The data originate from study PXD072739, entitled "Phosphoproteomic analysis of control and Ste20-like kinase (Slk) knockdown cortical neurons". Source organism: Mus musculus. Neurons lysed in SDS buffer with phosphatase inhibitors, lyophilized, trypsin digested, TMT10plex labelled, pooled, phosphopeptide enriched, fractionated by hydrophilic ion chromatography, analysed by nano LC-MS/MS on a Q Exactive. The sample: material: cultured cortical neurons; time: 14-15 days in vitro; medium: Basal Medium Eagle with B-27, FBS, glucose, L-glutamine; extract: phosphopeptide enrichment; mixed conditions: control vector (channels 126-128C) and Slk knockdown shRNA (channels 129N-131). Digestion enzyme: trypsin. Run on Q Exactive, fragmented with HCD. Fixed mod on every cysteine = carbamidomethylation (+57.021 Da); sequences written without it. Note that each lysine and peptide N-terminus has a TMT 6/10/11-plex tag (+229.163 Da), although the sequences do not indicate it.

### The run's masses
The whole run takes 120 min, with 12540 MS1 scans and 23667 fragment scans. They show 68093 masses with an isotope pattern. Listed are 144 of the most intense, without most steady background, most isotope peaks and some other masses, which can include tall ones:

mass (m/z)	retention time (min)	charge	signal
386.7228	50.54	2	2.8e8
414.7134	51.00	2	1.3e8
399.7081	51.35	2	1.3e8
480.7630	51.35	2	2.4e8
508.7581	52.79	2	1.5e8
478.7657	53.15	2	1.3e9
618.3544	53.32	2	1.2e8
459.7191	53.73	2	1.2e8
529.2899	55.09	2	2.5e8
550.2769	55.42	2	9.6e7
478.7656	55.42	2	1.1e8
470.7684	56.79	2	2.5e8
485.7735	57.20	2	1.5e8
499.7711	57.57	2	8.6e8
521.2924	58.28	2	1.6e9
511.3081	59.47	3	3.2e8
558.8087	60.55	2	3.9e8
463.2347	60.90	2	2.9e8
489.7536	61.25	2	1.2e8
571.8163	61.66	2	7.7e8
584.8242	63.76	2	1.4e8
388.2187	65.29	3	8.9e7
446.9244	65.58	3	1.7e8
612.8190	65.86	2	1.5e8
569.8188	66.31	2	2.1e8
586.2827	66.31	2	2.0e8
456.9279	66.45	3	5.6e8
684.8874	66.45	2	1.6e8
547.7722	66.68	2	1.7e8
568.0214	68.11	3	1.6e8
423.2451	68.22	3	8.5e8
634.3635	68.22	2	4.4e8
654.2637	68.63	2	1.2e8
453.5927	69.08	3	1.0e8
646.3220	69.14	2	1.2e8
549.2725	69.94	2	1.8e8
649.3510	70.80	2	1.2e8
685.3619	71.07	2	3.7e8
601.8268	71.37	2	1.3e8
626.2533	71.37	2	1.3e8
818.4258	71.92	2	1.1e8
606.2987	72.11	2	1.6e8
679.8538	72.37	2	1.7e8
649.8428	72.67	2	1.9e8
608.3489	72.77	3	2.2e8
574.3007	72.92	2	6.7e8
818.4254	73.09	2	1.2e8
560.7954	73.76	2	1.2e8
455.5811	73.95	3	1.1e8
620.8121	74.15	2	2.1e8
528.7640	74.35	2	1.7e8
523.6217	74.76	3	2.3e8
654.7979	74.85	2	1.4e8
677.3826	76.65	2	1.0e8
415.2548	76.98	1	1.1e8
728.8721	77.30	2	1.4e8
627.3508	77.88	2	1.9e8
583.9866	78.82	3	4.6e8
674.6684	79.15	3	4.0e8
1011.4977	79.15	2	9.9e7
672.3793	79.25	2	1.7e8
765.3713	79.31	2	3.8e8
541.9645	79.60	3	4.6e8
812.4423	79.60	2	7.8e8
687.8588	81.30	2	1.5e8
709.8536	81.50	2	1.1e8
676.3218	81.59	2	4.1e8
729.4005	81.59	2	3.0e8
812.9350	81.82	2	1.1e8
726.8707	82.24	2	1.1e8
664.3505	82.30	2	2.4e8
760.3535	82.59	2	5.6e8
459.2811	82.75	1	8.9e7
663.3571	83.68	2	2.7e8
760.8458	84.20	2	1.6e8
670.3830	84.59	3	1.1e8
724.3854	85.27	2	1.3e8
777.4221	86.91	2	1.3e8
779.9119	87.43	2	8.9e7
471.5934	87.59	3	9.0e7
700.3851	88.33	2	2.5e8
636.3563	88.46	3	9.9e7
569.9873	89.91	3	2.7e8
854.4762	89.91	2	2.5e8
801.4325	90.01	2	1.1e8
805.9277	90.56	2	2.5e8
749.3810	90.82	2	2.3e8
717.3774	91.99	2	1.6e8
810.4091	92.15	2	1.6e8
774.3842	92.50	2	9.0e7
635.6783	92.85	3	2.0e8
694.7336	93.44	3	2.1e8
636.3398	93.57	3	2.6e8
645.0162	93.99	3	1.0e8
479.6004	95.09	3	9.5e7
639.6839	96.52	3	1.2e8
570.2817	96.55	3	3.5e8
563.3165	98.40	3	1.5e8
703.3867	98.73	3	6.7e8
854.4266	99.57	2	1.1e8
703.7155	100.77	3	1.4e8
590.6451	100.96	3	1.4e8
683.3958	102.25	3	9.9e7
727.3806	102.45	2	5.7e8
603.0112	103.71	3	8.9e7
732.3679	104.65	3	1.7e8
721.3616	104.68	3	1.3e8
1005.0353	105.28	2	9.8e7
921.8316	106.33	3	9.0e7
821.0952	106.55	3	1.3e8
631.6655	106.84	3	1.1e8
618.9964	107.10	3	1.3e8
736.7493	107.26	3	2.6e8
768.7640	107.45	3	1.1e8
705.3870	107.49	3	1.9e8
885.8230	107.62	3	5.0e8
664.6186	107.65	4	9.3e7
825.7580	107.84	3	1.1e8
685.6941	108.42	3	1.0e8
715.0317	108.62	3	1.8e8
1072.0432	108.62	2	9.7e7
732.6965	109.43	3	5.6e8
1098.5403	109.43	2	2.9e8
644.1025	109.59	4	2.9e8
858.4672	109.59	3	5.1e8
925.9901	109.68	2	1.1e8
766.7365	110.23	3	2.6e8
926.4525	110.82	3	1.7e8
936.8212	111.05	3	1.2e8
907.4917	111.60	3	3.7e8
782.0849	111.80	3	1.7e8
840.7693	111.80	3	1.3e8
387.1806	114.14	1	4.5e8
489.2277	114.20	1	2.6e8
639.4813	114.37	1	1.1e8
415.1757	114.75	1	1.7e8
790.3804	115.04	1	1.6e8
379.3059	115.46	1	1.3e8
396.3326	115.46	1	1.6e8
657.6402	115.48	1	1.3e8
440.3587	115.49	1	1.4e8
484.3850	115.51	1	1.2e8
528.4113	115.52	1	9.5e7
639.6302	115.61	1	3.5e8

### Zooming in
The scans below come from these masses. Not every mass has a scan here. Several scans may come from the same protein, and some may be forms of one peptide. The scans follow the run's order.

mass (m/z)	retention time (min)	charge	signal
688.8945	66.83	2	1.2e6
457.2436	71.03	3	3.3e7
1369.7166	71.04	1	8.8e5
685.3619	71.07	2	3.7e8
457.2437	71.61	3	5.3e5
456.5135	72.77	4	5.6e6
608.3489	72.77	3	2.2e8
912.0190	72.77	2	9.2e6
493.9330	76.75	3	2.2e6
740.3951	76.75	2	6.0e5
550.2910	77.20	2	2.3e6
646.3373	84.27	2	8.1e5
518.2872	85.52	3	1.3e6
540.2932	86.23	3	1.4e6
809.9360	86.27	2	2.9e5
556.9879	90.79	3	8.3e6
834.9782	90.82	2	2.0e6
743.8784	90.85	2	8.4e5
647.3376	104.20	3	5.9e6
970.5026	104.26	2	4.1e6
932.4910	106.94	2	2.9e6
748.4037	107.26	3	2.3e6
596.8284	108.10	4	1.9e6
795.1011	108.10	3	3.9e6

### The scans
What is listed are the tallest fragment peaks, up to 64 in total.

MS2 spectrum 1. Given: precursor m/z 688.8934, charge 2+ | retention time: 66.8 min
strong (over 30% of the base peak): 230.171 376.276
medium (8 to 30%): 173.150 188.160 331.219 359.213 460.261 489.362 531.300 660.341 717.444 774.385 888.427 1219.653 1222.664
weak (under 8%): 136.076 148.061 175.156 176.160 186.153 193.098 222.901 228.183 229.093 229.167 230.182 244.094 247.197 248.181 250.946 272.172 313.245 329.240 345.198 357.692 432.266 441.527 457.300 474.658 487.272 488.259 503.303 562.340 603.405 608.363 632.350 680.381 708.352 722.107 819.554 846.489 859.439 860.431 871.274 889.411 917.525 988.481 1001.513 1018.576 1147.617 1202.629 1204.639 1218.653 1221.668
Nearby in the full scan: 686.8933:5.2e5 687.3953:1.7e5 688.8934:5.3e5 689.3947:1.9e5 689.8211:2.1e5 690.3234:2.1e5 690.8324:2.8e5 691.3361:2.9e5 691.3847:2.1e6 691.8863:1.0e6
Fragment matches: 376.276 y1 +K | 489.362 y2 +L | 603.405 y3 +N | 717.444 y4 +N | 846.489 y5 +E | 917.525 y6 +A | 1018.576 y7 +T | 359.213 b1 +E | 460.261 b2 +T | 531.300 b3 +A | 660.341 b4 +E | 774.385 b5 +N | 888.427 b6 +N | 1001.513 b7 +L | 331.219 a1 | 432.266 a2 | 503.303 a3 | 632.350 a4 | 860.431 a6 | 680.381 precursor-NH3^2+ | 229.093 internal NN | 244.094 internal EN | 230.171 whole tag
Match: ETAENNLK (0.99)
Source protein: Heat shock protein 105 kDa (Hsph1, Q61699)

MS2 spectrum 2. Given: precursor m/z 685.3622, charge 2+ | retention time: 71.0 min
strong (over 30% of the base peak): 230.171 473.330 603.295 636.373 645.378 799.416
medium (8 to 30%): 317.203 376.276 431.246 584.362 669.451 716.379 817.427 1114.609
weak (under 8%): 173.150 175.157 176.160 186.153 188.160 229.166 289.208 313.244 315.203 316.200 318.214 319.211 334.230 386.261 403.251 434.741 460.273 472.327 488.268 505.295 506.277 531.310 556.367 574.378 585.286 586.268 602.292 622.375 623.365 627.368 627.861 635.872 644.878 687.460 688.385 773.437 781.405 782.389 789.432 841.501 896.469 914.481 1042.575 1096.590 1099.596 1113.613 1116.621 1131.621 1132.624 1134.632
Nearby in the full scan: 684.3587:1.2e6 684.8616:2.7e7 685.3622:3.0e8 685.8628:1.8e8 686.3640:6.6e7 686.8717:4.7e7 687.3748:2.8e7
Fragment matches: 376.276 y1 +K | 473.330 y2 +P | 317.203 b1 +S | 431.246 b2 +N | 488.268 b3 +G | 603.295 b4 +D | 716.379 b5 +L | 556.367 y3-H3PO4 | 669.451 y4-H3PO4 | 841.501 y6-H3PO4 | 585.286 b4-H2O | 586.268 b4-NH3 | 799.416 b6-H3PO4 | 896.469 b7-H3PO4 | 289.208 a1 | 403.251 a2 | 460.273 a3 | 688.385 a5 | 636.373 precursor-H3PO4^2+ | 230.171 whole tag
Match: SNGDLT(ph)PK (0.99)
Source protein: MARCKS-related protein (Marcksl1, P28667)

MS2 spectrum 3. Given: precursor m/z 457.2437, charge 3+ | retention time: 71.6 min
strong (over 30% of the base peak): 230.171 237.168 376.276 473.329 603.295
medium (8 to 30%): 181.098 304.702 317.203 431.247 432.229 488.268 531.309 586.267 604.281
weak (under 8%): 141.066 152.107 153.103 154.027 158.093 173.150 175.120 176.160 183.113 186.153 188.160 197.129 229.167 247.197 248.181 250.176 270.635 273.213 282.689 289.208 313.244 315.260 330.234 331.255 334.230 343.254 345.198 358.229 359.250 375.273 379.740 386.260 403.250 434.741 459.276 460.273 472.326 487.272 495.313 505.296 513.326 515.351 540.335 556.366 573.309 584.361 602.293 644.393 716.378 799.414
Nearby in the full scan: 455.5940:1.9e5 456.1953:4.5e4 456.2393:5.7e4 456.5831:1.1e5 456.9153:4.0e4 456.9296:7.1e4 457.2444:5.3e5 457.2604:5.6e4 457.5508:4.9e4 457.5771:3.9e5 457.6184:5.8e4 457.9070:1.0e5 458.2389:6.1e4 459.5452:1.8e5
The same neutral mass as scan 2, in a different charge state. Shared peaks include scan 2's b1, b2, b3, b4, b5, y1 and y2.
Fragment matches: 376.276 y1 +K | 473.329 y2 +P | 237.168 y2^2+ | 317.203 b1 +S | 431.247 b2 +N | 488.268 b3 +G | 603.295 b4 +D | 716.378 b5 +L | 359.250 y1-NH3 | 556.366 y3-H3PO4 | 586.267 b4-NH3 | 799.414 b6-H3PO4 | 289.208 a1 | 403.250 a2 | 460.273 a3 | 230.171 whole tag
Match: SNGDLT(ph)PK (0.99)
Source protein: MARCKS-related protein (Marcksl1, P28667)

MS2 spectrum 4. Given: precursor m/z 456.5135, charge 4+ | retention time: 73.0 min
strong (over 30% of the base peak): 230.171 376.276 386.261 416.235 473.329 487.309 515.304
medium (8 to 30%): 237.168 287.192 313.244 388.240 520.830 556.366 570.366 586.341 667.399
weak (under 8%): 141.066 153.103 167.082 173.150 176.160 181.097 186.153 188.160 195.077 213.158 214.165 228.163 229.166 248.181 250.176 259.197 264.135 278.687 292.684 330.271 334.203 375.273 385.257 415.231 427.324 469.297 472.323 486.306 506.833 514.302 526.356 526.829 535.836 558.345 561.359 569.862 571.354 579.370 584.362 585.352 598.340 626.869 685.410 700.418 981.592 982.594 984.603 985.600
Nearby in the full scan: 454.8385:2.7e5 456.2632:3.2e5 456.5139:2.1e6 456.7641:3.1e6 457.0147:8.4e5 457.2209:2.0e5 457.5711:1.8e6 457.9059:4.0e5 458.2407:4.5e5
Fragment matches: 376.276 y1 +K | 473.329 y2 +P | 237.168 y2^2+ | 287.192 b1 +G | 416.235 b2 +E | 515.304 b3 +V | 586.341 b4 +A | 520.830 b6^2+ +PK | 585.352 b7^2+ +E | 556.366 y3-H3PO4 | 278.687 y3-H3PO4^2+ | 685.410 y4-H3PO4 | 570.366 y6-H3PO4^2+ | 626.869 b8-H3PO4^2+ | 259.197 a1 | 388.240 a2 | 487.309 a3 | 558.345 a4 | 526.356 internal APK | 584.362 internal PKE | 230.171 whole tag
Match: GEVAPKET(ph)PK (0.99)
Source protein: MARCKS-related protein (Marcksl1, P28667)

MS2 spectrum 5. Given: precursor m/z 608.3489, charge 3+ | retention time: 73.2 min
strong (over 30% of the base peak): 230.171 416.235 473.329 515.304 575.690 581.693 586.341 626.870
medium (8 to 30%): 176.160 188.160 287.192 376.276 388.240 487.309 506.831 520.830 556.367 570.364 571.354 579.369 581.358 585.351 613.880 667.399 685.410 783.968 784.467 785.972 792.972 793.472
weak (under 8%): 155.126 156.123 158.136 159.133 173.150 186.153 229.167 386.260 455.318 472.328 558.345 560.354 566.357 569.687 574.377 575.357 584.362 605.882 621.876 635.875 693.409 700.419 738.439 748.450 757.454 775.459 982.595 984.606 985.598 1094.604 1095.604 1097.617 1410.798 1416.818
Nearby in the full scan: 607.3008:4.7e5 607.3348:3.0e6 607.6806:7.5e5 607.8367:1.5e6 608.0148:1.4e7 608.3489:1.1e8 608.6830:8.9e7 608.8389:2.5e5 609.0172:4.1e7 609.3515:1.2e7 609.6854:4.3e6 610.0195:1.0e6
The same neutral mass as scan 4, at another charge and at about the same time. The peaks in common include scan 4's b1, b2, b3, b4, b6^2+, b7^2+, y1 and y2.
Fragment matches: 376.276 y1 +K | 473.329 y2 +P | 287.192 b1 +G | 416.235 b2 +E | 515.304 b3 +V | 586.341 b4 +A | 520.830 b6^2+ +PK | 585.351 b7^2+ +E | 455.318 y2-H2O | 556.367 y3-H3PO4 | 685.410 y4-H3PO4 | 570.364 y6-H3PO4^2+ | 605.882 y7-H3PO4^2+ | 626.870 b8-H3PO4^2+ | 388.240 a2 | 487.309 a3 | 558.345 a4 | 575.690 precursor-H3PO4^3+ | 584.362 internal PKE | 230.171 whole tag
Match: GEVAPKET(ph)PK (0.99)
Source protein: MARCKS-related protein (Marcksl1, P28667)

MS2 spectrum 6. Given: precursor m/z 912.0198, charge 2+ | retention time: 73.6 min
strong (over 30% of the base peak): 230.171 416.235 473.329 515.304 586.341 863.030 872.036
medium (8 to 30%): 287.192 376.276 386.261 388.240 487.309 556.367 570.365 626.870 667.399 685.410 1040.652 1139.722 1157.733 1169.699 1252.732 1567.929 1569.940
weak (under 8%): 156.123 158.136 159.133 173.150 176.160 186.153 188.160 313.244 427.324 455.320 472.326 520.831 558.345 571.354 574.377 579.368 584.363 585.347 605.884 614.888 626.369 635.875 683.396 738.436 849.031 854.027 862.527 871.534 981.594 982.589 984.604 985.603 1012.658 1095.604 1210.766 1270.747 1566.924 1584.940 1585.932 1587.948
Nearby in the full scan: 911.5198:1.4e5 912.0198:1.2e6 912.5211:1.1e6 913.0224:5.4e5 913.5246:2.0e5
The same neutral mass as scan 4, at another charge. The peaks in common include that scan's b1, b2, b3, b4, b6^2+, b7^2+, y1 and y2.
Fragment matches: 376.276 y1 +K | 473.329 y2 +P | 287.192 b1 +G | 416.235 b2 +E | 515.304 b3 +V | 586.341 b4 +A | 683.396 b5 +P | 1040.652 b6 +K | 520.831 b6^2+ | 1169.699 b7 +E | 585.347 b7^2+ | 455.320 y2-H2O | 556.367 y3-H3PO4 | 685.410 y4-H3PO4 | 1139.722 y6-H3PO4 | 570.365 y6-H3PO4^2+ | 1210.766 y7-H3PO4 | 605.884 y7-H3PO4^2+ | 1252.732 b8-H3PO4 | 626.870 b8-H3PO4^2+ | 388.240 a2 | 487.309 a3 | 558.345 a4 | 1012.658 a6 | 863.030 precursor-H3PO4^2+ | 584.363 internal PKE | 230.171 whole tag
Match: GEVAPKET(ph)PK (0.99)
Source protein: MARCKS-related protein (Marcksl1, P28667)

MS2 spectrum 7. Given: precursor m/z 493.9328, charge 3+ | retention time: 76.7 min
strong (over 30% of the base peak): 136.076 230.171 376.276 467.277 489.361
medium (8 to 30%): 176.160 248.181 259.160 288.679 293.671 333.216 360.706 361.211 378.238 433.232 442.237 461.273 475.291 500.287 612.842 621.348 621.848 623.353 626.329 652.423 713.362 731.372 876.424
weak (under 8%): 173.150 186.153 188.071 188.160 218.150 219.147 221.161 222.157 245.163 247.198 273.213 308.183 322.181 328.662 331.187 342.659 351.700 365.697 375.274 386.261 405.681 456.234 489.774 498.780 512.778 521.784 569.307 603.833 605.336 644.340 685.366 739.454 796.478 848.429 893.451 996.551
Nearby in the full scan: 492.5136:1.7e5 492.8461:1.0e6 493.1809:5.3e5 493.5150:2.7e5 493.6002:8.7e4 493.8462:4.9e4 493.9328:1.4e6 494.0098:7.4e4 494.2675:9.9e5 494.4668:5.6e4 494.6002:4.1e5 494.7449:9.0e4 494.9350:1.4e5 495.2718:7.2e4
Fragment matches: 376.276 y1 +K | 489.361 y2 +I | 652.423 y3 +Y | 739.454 y4 +S | 796.478 y5 +G | 361.211 b1 +M | 259.160 b2^2+ +R | 342.659 b3^2+ +S(ph) | 500.287 b2-NH3 | 293.671 b3-H3PO4^2+ | 322.181 b4-H3PO4^2+ | 365.697 b5-H3PO4^2+ | 405.681 b5-H2O^2+ | 893.451 b6-H3PO4 | 333.216 a1 | 461.273 precursor-H3PO4^3+ | 136.076 Imm-Y | 230.171 whole tag
Match: MRS(ph)GSYIK (0.98)
Source protein: Disks large-associated protein 4 (Dlgap4, B1AZP2) (or a close relative)

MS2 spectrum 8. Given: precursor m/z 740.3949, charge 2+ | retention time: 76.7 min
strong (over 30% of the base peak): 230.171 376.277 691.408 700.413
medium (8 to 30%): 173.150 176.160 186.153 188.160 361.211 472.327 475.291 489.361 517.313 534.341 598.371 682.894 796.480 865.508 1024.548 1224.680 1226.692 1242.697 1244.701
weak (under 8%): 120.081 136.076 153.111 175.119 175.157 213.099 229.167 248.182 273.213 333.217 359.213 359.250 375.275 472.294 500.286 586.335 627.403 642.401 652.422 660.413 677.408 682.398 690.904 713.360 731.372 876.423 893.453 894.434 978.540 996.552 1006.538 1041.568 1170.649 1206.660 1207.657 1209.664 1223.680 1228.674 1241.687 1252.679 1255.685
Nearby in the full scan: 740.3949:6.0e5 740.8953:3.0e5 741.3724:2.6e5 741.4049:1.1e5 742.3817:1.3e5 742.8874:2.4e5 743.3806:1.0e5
Same neutral mass as scan 7, in a different charge state and at about the same time. Shared peaks include that scan's b1, y1, y2, y3 and y5.
Fragment matches: 376.277 y1 +K | 489.361 y2 +I | 652.422 y3 +Y | 796.480 y5 +GS | 361.211 b1 +M | 517.313 b2 +R | 359.250 y1-NH3 | 865.508 y6-H3PO4 | 500.286 b2-NH3 | 586.335 b3-H3PO4 | 893.453 b6-H3PO4 | 1006.538 b7-H3PO4 | 333.217 a1 | 691.408 precursor-H3PO4^2+ | 136.076 Imm-Y | 230.171 whole tag
Match: MRS(ph)GSYIK (0.70); MRSGS(ph)YIK (0.05); something else (0.25)
Positional isomers that this scan does not fully resolve.
Source protein: Disks large-associated protein 4 (Dlgap4, B1AZP2) (or a close relative), if the peptide is right

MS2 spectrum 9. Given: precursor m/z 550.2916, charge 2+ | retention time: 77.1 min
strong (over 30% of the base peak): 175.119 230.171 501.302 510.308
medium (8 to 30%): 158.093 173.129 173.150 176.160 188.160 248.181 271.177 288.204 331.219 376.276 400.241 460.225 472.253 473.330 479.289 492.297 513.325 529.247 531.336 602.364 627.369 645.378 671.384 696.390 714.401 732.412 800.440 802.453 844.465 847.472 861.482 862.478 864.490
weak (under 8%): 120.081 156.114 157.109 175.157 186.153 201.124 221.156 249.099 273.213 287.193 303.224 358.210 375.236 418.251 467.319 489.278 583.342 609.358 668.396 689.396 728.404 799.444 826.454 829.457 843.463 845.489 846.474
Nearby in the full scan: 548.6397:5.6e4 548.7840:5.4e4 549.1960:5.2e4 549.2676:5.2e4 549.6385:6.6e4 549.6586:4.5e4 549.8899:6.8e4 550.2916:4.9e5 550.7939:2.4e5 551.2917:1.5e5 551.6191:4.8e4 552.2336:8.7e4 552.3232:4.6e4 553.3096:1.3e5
Fragment matches: 175.119 y1 +R | 288.204 y2 +L | 375.236 y3 +S | 489.278 y4 +N | 602.364 y5 +I | 331.219 b1 +T | 157.109 y1-H2O | 158.093 y1-NH3 | 271.177 y2-NH3 | 358.210 y3-NH3 | 472.253 y4-NH3 | 671.384 y6-H3PO4 | 400.241 b2-H3PO4 | 513.325 b3-H3PO4 | 627.369 b4-H3PO4 | 714.401 b5-H3PO4 | 303.224 a1 | 501.302 precursor-H3PO4^2+ | 230.171 whole tag
Match: TS(ph)INSLR (0.98)
Source protein: Junctophilin-3 (Jph3, Q9ET77)

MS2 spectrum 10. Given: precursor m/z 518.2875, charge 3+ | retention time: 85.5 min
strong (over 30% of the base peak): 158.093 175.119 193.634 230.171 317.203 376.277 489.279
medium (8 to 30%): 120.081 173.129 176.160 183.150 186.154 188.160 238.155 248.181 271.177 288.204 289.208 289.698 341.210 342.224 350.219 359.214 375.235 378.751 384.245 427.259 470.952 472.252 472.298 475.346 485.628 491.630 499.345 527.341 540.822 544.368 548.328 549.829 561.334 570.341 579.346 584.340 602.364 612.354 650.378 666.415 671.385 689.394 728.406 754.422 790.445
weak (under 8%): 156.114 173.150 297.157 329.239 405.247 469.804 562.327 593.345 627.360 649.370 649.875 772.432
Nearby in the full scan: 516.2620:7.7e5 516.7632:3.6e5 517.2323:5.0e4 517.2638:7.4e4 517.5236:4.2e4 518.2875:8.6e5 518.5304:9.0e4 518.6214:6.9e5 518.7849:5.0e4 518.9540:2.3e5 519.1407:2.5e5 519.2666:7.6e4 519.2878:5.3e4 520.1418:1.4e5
Relative to scan 9, the neutral mass is about 453.27 Da heavier. Shared peaks include that scan's y1, y2, y3, y4 and y5.
Fragment matches: 175.119 y1 +R | 288.204 y2 +L | 375.235 y3 +S | 489.279 y4 +N | 602.364 y5 +I | 317.203 b1 +S | 527.341 b3 +PL | 342.224 b4^2+ +R | 158.093 y1-NH3 | 271.177 y2-NH3 | 472.252 y4-NH3 | 671.385 y6-H3PO4 | 772.432 y7-H3PO4 | 666.415 b4-NH3 | 427.259 b6-H3PO4^2+ | 540.822 b8-H3PO4^2+ | 289.208 a1 | 499.345 a3 | 485.628 precursor-H3PO4^3+ | 230.171 whole tag
Match: SPLRTS(ph)INSLR (0.60); SPLRT(ph)SINSLR (0.35)
Positional isomers that this scan does not fully resolve.
Source protein: Junctophilin-3 (Jph3, Q9ET77)

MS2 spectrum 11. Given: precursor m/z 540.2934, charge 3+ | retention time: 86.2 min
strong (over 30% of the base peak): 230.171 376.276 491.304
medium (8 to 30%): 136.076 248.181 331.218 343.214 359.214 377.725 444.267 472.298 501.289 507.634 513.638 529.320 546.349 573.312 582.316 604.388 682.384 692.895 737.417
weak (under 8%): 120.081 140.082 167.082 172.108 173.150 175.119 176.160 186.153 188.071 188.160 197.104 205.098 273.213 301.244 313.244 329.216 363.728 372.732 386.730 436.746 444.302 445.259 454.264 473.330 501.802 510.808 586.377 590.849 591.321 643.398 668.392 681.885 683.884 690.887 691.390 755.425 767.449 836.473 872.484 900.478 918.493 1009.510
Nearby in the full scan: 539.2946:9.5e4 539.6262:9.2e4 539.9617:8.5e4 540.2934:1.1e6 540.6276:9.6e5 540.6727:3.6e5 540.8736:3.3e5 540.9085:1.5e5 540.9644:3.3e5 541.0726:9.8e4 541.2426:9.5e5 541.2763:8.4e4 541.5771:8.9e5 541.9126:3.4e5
Fragment matches: 376.276 y1 +K | 491.304 y2 +D | 604.388 y3 +I | 767.449 y4 +Y | 359.214 b1 +E | 472.298 b2 +L | 529.320 b3 +G | 343.214 b4^2+ +R | 586.377 y3-H2O | 836.473 y5-H3PO4 | 668.392 b4-NH3 | 377.725 b5-H3PO4^2+ | 573.312 b8-H3PO4^2+ | 331.218 a1 | 444.302 a2 | 507.634 precursor-H3PO4^3+ | 136.076 Imm-Y | 230.171 whole tag
Match: ELGRS(ph)YIDK (0.99)
Source protein: Synaptotagmin-5 (Syt5, Q9R0N5)

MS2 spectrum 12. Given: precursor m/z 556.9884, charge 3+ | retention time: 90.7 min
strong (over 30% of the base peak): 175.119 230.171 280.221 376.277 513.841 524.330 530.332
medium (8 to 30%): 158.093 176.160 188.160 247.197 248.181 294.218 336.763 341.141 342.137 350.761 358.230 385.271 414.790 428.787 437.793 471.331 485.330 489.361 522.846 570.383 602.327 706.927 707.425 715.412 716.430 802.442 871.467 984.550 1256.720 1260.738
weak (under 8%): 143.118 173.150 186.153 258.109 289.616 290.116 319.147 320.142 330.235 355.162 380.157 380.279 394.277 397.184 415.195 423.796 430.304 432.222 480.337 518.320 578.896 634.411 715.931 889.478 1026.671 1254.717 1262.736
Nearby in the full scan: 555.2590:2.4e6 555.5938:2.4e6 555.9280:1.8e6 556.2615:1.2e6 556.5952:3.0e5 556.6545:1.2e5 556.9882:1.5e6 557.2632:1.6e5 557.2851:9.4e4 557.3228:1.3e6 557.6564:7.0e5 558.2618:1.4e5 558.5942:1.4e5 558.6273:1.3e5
Fragment matches: 175.119 y1 +R | 432.222 y3 +QE | 602.327 y5 +GI | 715.412 y6 +I | 802.442 y7 +S | 294.218 b1^2+ +K | 350.761 b2^2+ +L | 158.093 y1-NH3 | 415.195 y3-NH3 | 871.467 y8-H3PO4 | 984.550 y9-H3PO4 | 385.271 b3-H3PO4^2+ | 428.787 b4-H3PO4^2+ | 485.330 b5-H3PO4^2+ | 1026.671 b6-H3PO4 | 513.841 b6-H3PO4^2+ | 570.383 b7-H3PO4^2+ | 634.411 b8-H3PO4^2+ | 524.330 precursor-H3PO4^3+ | 230.171 whole tag
Match: KLS(ph)SIGIQER (0.95); KLSS(ph)IGIQER (0.05)
Positional isomers that this scan does not fully resolve.
Source protein: a variant or close relative of Disks large-associated protein 4 (Dlgap4, B1AZP2)

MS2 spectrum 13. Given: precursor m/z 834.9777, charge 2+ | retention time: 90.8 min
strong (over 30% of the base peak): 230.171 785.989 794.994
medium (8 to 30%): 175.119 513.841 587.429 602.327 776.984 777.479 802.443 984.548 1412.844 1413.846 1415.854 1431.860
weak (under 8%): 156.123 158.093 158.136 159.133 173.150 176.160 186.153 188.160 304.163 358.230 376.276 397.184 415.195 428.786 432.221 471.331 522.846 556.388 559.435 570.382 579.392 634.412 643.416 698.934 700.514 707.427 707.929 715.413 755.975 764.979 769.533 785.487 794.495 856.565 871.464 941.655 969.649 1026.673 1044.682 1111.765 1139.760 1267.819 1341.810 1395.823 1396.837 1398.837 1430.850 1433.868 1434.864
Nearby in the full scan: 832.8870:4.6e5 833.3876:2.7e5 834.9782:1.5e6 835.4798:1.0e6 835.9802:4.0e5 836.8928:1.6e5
The same neutral mass as scan 12, at another charge and at about the same time. Recurring here: scan 12's y1, y3, y5, y6 and y7.
Fragment matches: 175.119 y1 +R | 304.163 y2 +E | 432.221 y3 +Q | 602.327 y5 +GI | 715.413 y6 +I | 802.443 y7 +S | 587.429 b1 +K | 700.514 b2 +L | 158.093 y1-NH3 | 415.195 y3-NH3 | 871.464 y8-H3PO4 | 984.548 y9-H3PO4 | 769.533 b3-H3PO4 | 856.565 b4-H3PO4 | 969.649 b5-H3PO4 | 1026.673 b6-H3PO4 | 513.841 b6-H3PO4^2+ | 1139.760 b7-H3PO4 | 570.382 b7-H3PO4^2+ | 1267.819 b8-H3PO4 | 634.412 b8-H3PO4^2+ | 698.934 b9-H3PO4^2+ | 559.435 a1 | 785.989 precursor-H3PO4^2+ | 230.171 whole tag
Match: KLS(ph)SIGIQER (0.98)
Source protein: a variant or close relative of Disks large-associated protein 4 (Dlgap4, B1AZP2)

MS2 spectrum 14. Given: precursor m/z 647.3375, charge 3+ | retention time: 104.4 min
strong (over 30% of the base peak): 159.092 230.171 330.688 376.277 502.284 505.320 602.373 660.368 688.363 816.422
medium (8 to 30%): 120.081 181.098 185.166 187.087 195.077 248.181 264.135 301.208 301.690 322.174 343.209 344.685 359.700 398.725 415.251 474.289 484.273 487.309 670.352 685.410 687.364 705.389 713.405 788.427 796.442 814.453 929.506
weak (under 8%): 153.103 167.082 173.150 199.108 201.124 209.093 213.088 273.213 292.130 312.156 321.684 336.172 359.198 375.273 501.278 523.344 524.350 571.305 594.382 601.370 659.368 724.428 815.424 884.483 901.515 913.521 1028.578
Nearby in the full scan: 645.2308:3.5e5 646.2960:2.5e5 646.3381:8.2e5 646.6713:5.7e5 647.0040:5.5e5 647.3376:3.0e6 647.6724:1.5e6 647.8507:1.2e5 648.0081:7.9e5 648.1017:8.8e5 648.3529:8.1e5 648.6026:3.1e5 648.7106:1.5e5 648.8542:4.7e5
Fragment matches: 376.277 y1 +K | 505.320 y2 +E | 602.373 y3 +P | 301.690 y3^2+ | 301.208 b1 +A | 415.251 b2 +N | 502.284 b3 +S | 688.363 b4 +W | 816.422 b5 +Q | 929.506 b6 +L | 1028.578 b7 +V | 487.309 y2-H2O | 685.410 y4-H3PO4 | 343.209 y4-H3PO4^2+ | 814.453 y5-H3PO4 | 913.521 y6-H3PO4 | 484.273 b3-H2O | 670.352 b4-H2O | 273.213 a1 | 474.289 a3 | 660.368 a4 | 788.427 a5 | 901.515 a6 | 159.092 Imm-W | 230.171 whole tag
Match: ANSWQLVET(ph)PEK (0.99)
Source protein: Disks large-associated protein 4 (Dlgap4, B1AZP2)

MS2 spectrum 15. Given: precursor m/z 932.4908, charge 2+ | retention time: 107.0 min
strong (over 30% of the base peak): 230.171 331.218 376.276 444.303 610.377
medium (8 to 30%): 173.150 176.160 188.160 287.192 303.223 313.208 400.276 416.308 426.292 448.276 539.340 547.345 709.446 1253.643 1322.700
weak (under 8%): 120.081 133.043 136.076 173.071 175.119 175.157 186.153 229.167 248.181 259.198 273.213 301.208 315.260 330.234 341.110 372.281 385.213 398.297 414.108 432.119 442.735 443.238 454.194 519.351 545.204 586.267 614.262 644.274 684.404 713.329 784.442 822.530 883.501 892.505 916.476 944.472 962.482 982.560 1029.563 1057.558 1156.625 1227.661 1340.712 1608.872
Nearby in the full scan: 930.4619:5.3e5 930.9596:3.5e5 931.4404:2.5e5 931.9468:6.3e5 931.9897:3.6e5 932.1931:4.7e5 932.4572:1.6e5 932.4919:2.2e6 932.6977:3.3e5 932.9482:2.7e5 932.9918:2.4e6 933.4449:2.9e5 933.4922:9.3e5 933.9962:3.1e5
Fragment matches: 376.276 y1 +K | 539.340 y2 +Y | 610.377 y3 +A | 709.446 y4 +V | 822.530 y5 +L | 982.560 y6 +C | 1156.625 y8 +SS | 331.218 b1 +T | 444.303 b2 +L | 1322.700 y10-H3PO4 | 426.292 b2-H2O | 784.442 b6-H3PO4 | 944.472 b7-H3PO4 | 1057.558 b8-H3PO4 | 1227.661 b10-H3PO4 | 303.223 a1 | 416.308 a2 | 883.501 precursor-H3PO4^2+ | 133.043 Imm-C(cam) | 136.076 Imm-Y | 230.171 whole tag
Match: TLPS(ph)SSCLVAYK (0.45); TLPSS(ph)SCLVAYK (0.30); TLPSSS(ph)CLVAYK (0.20)
Positional isomers that this scan does not fully resolve.
Source protein: Disks large-associated protein 4 (Dlgap4, B1AZP2)

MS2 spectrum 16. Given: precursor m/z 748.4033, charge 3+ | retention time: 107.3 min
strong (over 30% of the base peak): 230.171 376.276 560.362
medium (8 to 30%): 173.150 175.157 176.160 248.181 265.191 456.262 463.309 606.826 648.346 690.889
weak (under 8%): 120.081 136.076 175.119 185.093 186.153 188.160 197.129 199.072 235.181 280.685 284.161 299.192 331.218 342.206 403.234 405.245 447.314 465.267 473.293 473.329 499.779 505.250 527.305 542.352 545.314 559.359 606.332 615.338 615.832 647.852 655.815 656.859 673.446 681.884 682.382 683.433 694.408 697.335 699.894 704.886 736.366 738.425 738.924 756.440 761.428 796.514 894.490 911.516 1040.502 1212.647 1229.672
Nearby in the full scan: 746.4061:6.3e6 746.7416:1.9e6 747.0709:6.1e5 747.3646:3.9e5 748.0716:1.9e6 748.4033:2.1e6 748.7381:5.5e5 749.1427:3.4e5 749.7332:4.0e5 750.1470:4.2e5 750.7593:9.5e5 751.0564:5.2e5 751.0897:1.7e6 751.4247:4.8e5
Fragment matches: 376.276 y1 +K | 463.309 y2 +S | 560.362 y3 +P | 280.685 y3^2+ | 673.446 y4 +L | 505.250 b6^2+ | 655.815 b9^2+ +SVD | 542.352 y3-H2O | 527.305 b3-H3PO4 | 342.206 b4-H3PO4^2+ | 911.516 b6-H3PO4 | 456.262 b6-H3PO4^2+ | 499.779 b7-H3PO4^2+ | 1212.647 b9-H3PO4 | 606.826 b9-H3PO4^2+ | 185.093 internal PS | 230.171 whole tag
Match: S(ph)LDRLDSVDM(ox)LLPSK (0.90)
Source protein: Disks large-associated protein 4 (Dlgap4, B1AZP2)

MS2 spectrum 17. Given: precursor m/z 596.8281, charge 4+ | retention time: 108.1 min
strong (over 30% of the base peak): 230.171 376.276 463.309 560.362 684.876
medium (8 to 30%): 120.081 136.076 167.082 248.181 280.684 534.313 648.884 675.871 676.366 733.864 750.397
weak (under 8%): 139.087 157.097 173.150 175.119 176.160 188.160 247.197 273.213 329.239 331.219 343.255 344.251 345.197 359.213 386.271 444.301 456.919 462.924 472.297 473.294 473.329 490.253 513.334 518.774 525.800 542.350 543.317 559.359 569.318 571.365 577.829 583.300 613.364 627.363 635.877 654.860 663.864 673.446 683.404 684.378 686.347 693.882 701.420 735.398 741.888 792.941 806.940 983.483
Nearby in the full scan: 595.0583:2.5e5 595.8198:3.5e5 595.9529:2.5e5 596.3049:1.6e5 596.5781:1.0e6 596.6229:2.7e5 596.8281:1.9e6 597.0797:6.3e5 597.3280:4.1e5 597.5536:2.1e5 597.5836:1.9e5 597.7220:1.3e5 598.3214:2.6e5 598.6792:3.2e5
Fragment matches: 376.276 y1 +K | 463.309 y2 +S | 560.362 y3 +P | 280.684 y3^2+ | 673.446 y4 +L | 386.271 b1 +R | 583.300 b7^2+ | 733.864 b10^2+ +SVD | 542.350 y3-H2O | 683.404 b4-H3PO4 | 534.313 b7-H3PO4^2+ | 577.829 b8-H3PO4^2+ | 627.363 b9-H3PO4^2+ | 684.876 b10-H3PO4^2+ | 750.397 b11-H3PO4^2+ | 806.940 b12-H3PO4^2+ | 230.171 whole tag
Match: RS(ph)LDRLDSVDMLLPSK isolated at M+1 (0.80); RSLDRLDS(ph)VDMLLPSK isolated at M+1 (0.15)
Positional isomers that this scan does not fully resolve.
Source protein: Disks large-associated protein 4 (Dlgap4, B1AZP2)

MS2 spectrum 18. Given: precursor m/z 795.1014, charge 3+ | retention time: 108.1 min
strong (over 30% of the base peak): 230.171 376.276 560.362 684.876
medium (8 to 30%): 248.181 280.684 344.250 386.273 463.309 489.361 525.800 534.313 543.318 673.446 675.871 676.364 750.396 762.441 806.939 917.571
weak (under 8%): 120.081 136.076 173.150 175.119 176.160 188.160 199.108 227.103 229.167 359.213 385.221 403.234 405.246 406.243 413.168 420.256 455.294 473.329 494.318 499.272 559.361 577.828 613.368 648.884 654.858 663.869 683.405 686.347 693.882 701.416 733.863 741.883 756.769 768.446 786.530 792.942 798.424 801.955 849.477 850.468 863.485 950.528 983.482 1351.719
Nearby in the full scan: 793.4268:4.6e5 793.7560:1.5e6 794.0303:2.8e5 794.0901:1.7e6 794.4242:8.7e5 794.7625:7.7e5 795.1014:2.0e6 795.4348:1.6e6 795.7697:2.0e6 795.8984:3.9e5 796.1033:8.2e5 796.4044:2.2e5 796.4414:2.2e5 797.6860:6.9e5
Against scan 16, the neutral mass is about 140.09 Da heavier. The peaks in common include that scan's y1, y2, y3, y3^2+ and y4.
Fragment matches: 376.276 y1 +K | 463.309 y2 +S | 560.362 y3 +P | 280.684 y3^2+ | 673.446 y4 +L | 786.530 y5 +L | 917.571 y6 +M | 801.955 y12^2+ | 386.273 b1 +R | 733.863 b10^2+ | 850.468 y13-H2O^2+ | 950.528 y15-H3PO4^2+ | 455.294 b2-H3PO4 | 683.405 b4-H3PO4 | 420.256 b5-H3PO4^2+ | 534.313 b7-H3PO4^2+ | 577.828 b8-H3PO4^2+ | 684.876 b10-H3PO4^2+ | 750.396 b11-H3PO4^2+ | 806.939 b12-H3PO4^2+ | 863.485 b13-H3PO4^2+ | 762.441 precursor-H3PO4^3+ | 385.221 internal LDR | 230.171 whole tag
Match: RS(ph)LDRLDSVDMLLPSK (0.55); RSLDRLDS(ph)VDMLLPSK (0.40)
Positional isomers that this scan does not fully resolve.
Source protein: Disks large-associated protein 4 (Dlgap4, B1AZP2)

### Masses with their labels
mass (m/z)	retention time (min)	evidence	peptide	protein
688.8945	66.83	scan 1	ETAENNLK	Hsph1
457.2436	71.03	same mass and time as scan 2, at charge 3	SNGDLT(ph)PK	Marcksl1
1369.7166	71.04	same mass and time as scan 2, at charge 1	SNGDLT(ph)PK	Marcksl1
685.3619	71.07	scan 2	SNGDLT(ph)PK	Marcksl1
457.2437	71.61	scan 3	SNGDLT(ph)PK	Marcksl1
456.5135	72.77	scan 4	GEVAPKET(ph)PK	Marcksl1
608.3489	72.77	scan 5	GEVAPKET(ph)PK	Marcksl1
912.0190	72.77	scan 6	GEVAPKET(ph)PK	Marcksl1
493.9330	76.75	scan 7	MRS(ph)GSYIK	Dlgap4 (or a close relative)
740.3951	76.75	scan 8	MRS(ph)GSYIK (uncertain)	Dlgap4 (or a close relative), if the peptide is right
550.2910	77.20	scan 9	TS(ph)INSLR	Jph3
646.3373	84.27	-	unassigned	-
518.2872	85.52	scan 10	SPLRTS(ph)INSLR (site uncertain)	Jph3
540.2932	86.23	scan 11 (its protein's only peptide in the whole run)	ELGRS(ph)YIDK	Syt5 (rests on one peptide)
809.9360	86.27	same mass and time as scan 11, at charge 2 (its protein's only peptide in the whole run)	ELGRS(ph)YIDK	Syt5 (rests on one peptide)
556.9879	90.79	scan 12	KLS(ph)SIGIQER (site uncertain)	a variant or close relative of Dlgap4
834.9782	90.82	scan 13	KLS(ph)SIGIQER	a variant or close relative of Dlgap4
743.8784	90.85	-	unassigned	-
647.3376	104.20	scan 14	ANSWQLVET(ph)PEK	Dlgap4
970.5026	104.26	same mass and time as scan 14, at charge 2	ANSWQLVET(ph)PEK	Dlgap4
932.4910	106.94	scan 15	TLPS(ph)SSCLVAYK (site uncertain)	Dlgap4
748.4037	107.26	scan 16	S(ph)LDRLDSVDM(ox)LLPSK	Dlgap4
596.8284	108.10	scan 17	RS(ph)LDRLDSVDMLLPSK isolated at M+1 (site uncertain)	Dlgap4
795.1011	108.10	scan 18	RS(ph)LDRLDSVDMLLPSK (site uncertain)	Dlgap4

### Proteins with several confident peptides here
- Scans 2, 3, 4, 5 and 6: 2 peptides of MARCKS-related protein (Marcksl1, P28667). These scans cover residues 36-43 and 78-87 of its 200 residues.
- Scans 7, 12, 13, 14, 15, 16, 17 and 18: 6 peptides of Disks large-associated protein 4 (Dlgap4, B1AZP2) or of its close relatives. Scan 8 may belong here too.
- Scans 9 and 10: 2 peptides of Junctophilin-3 (Jph3, Q9ET77). These scans cover residues 158-168 of its 744 residues.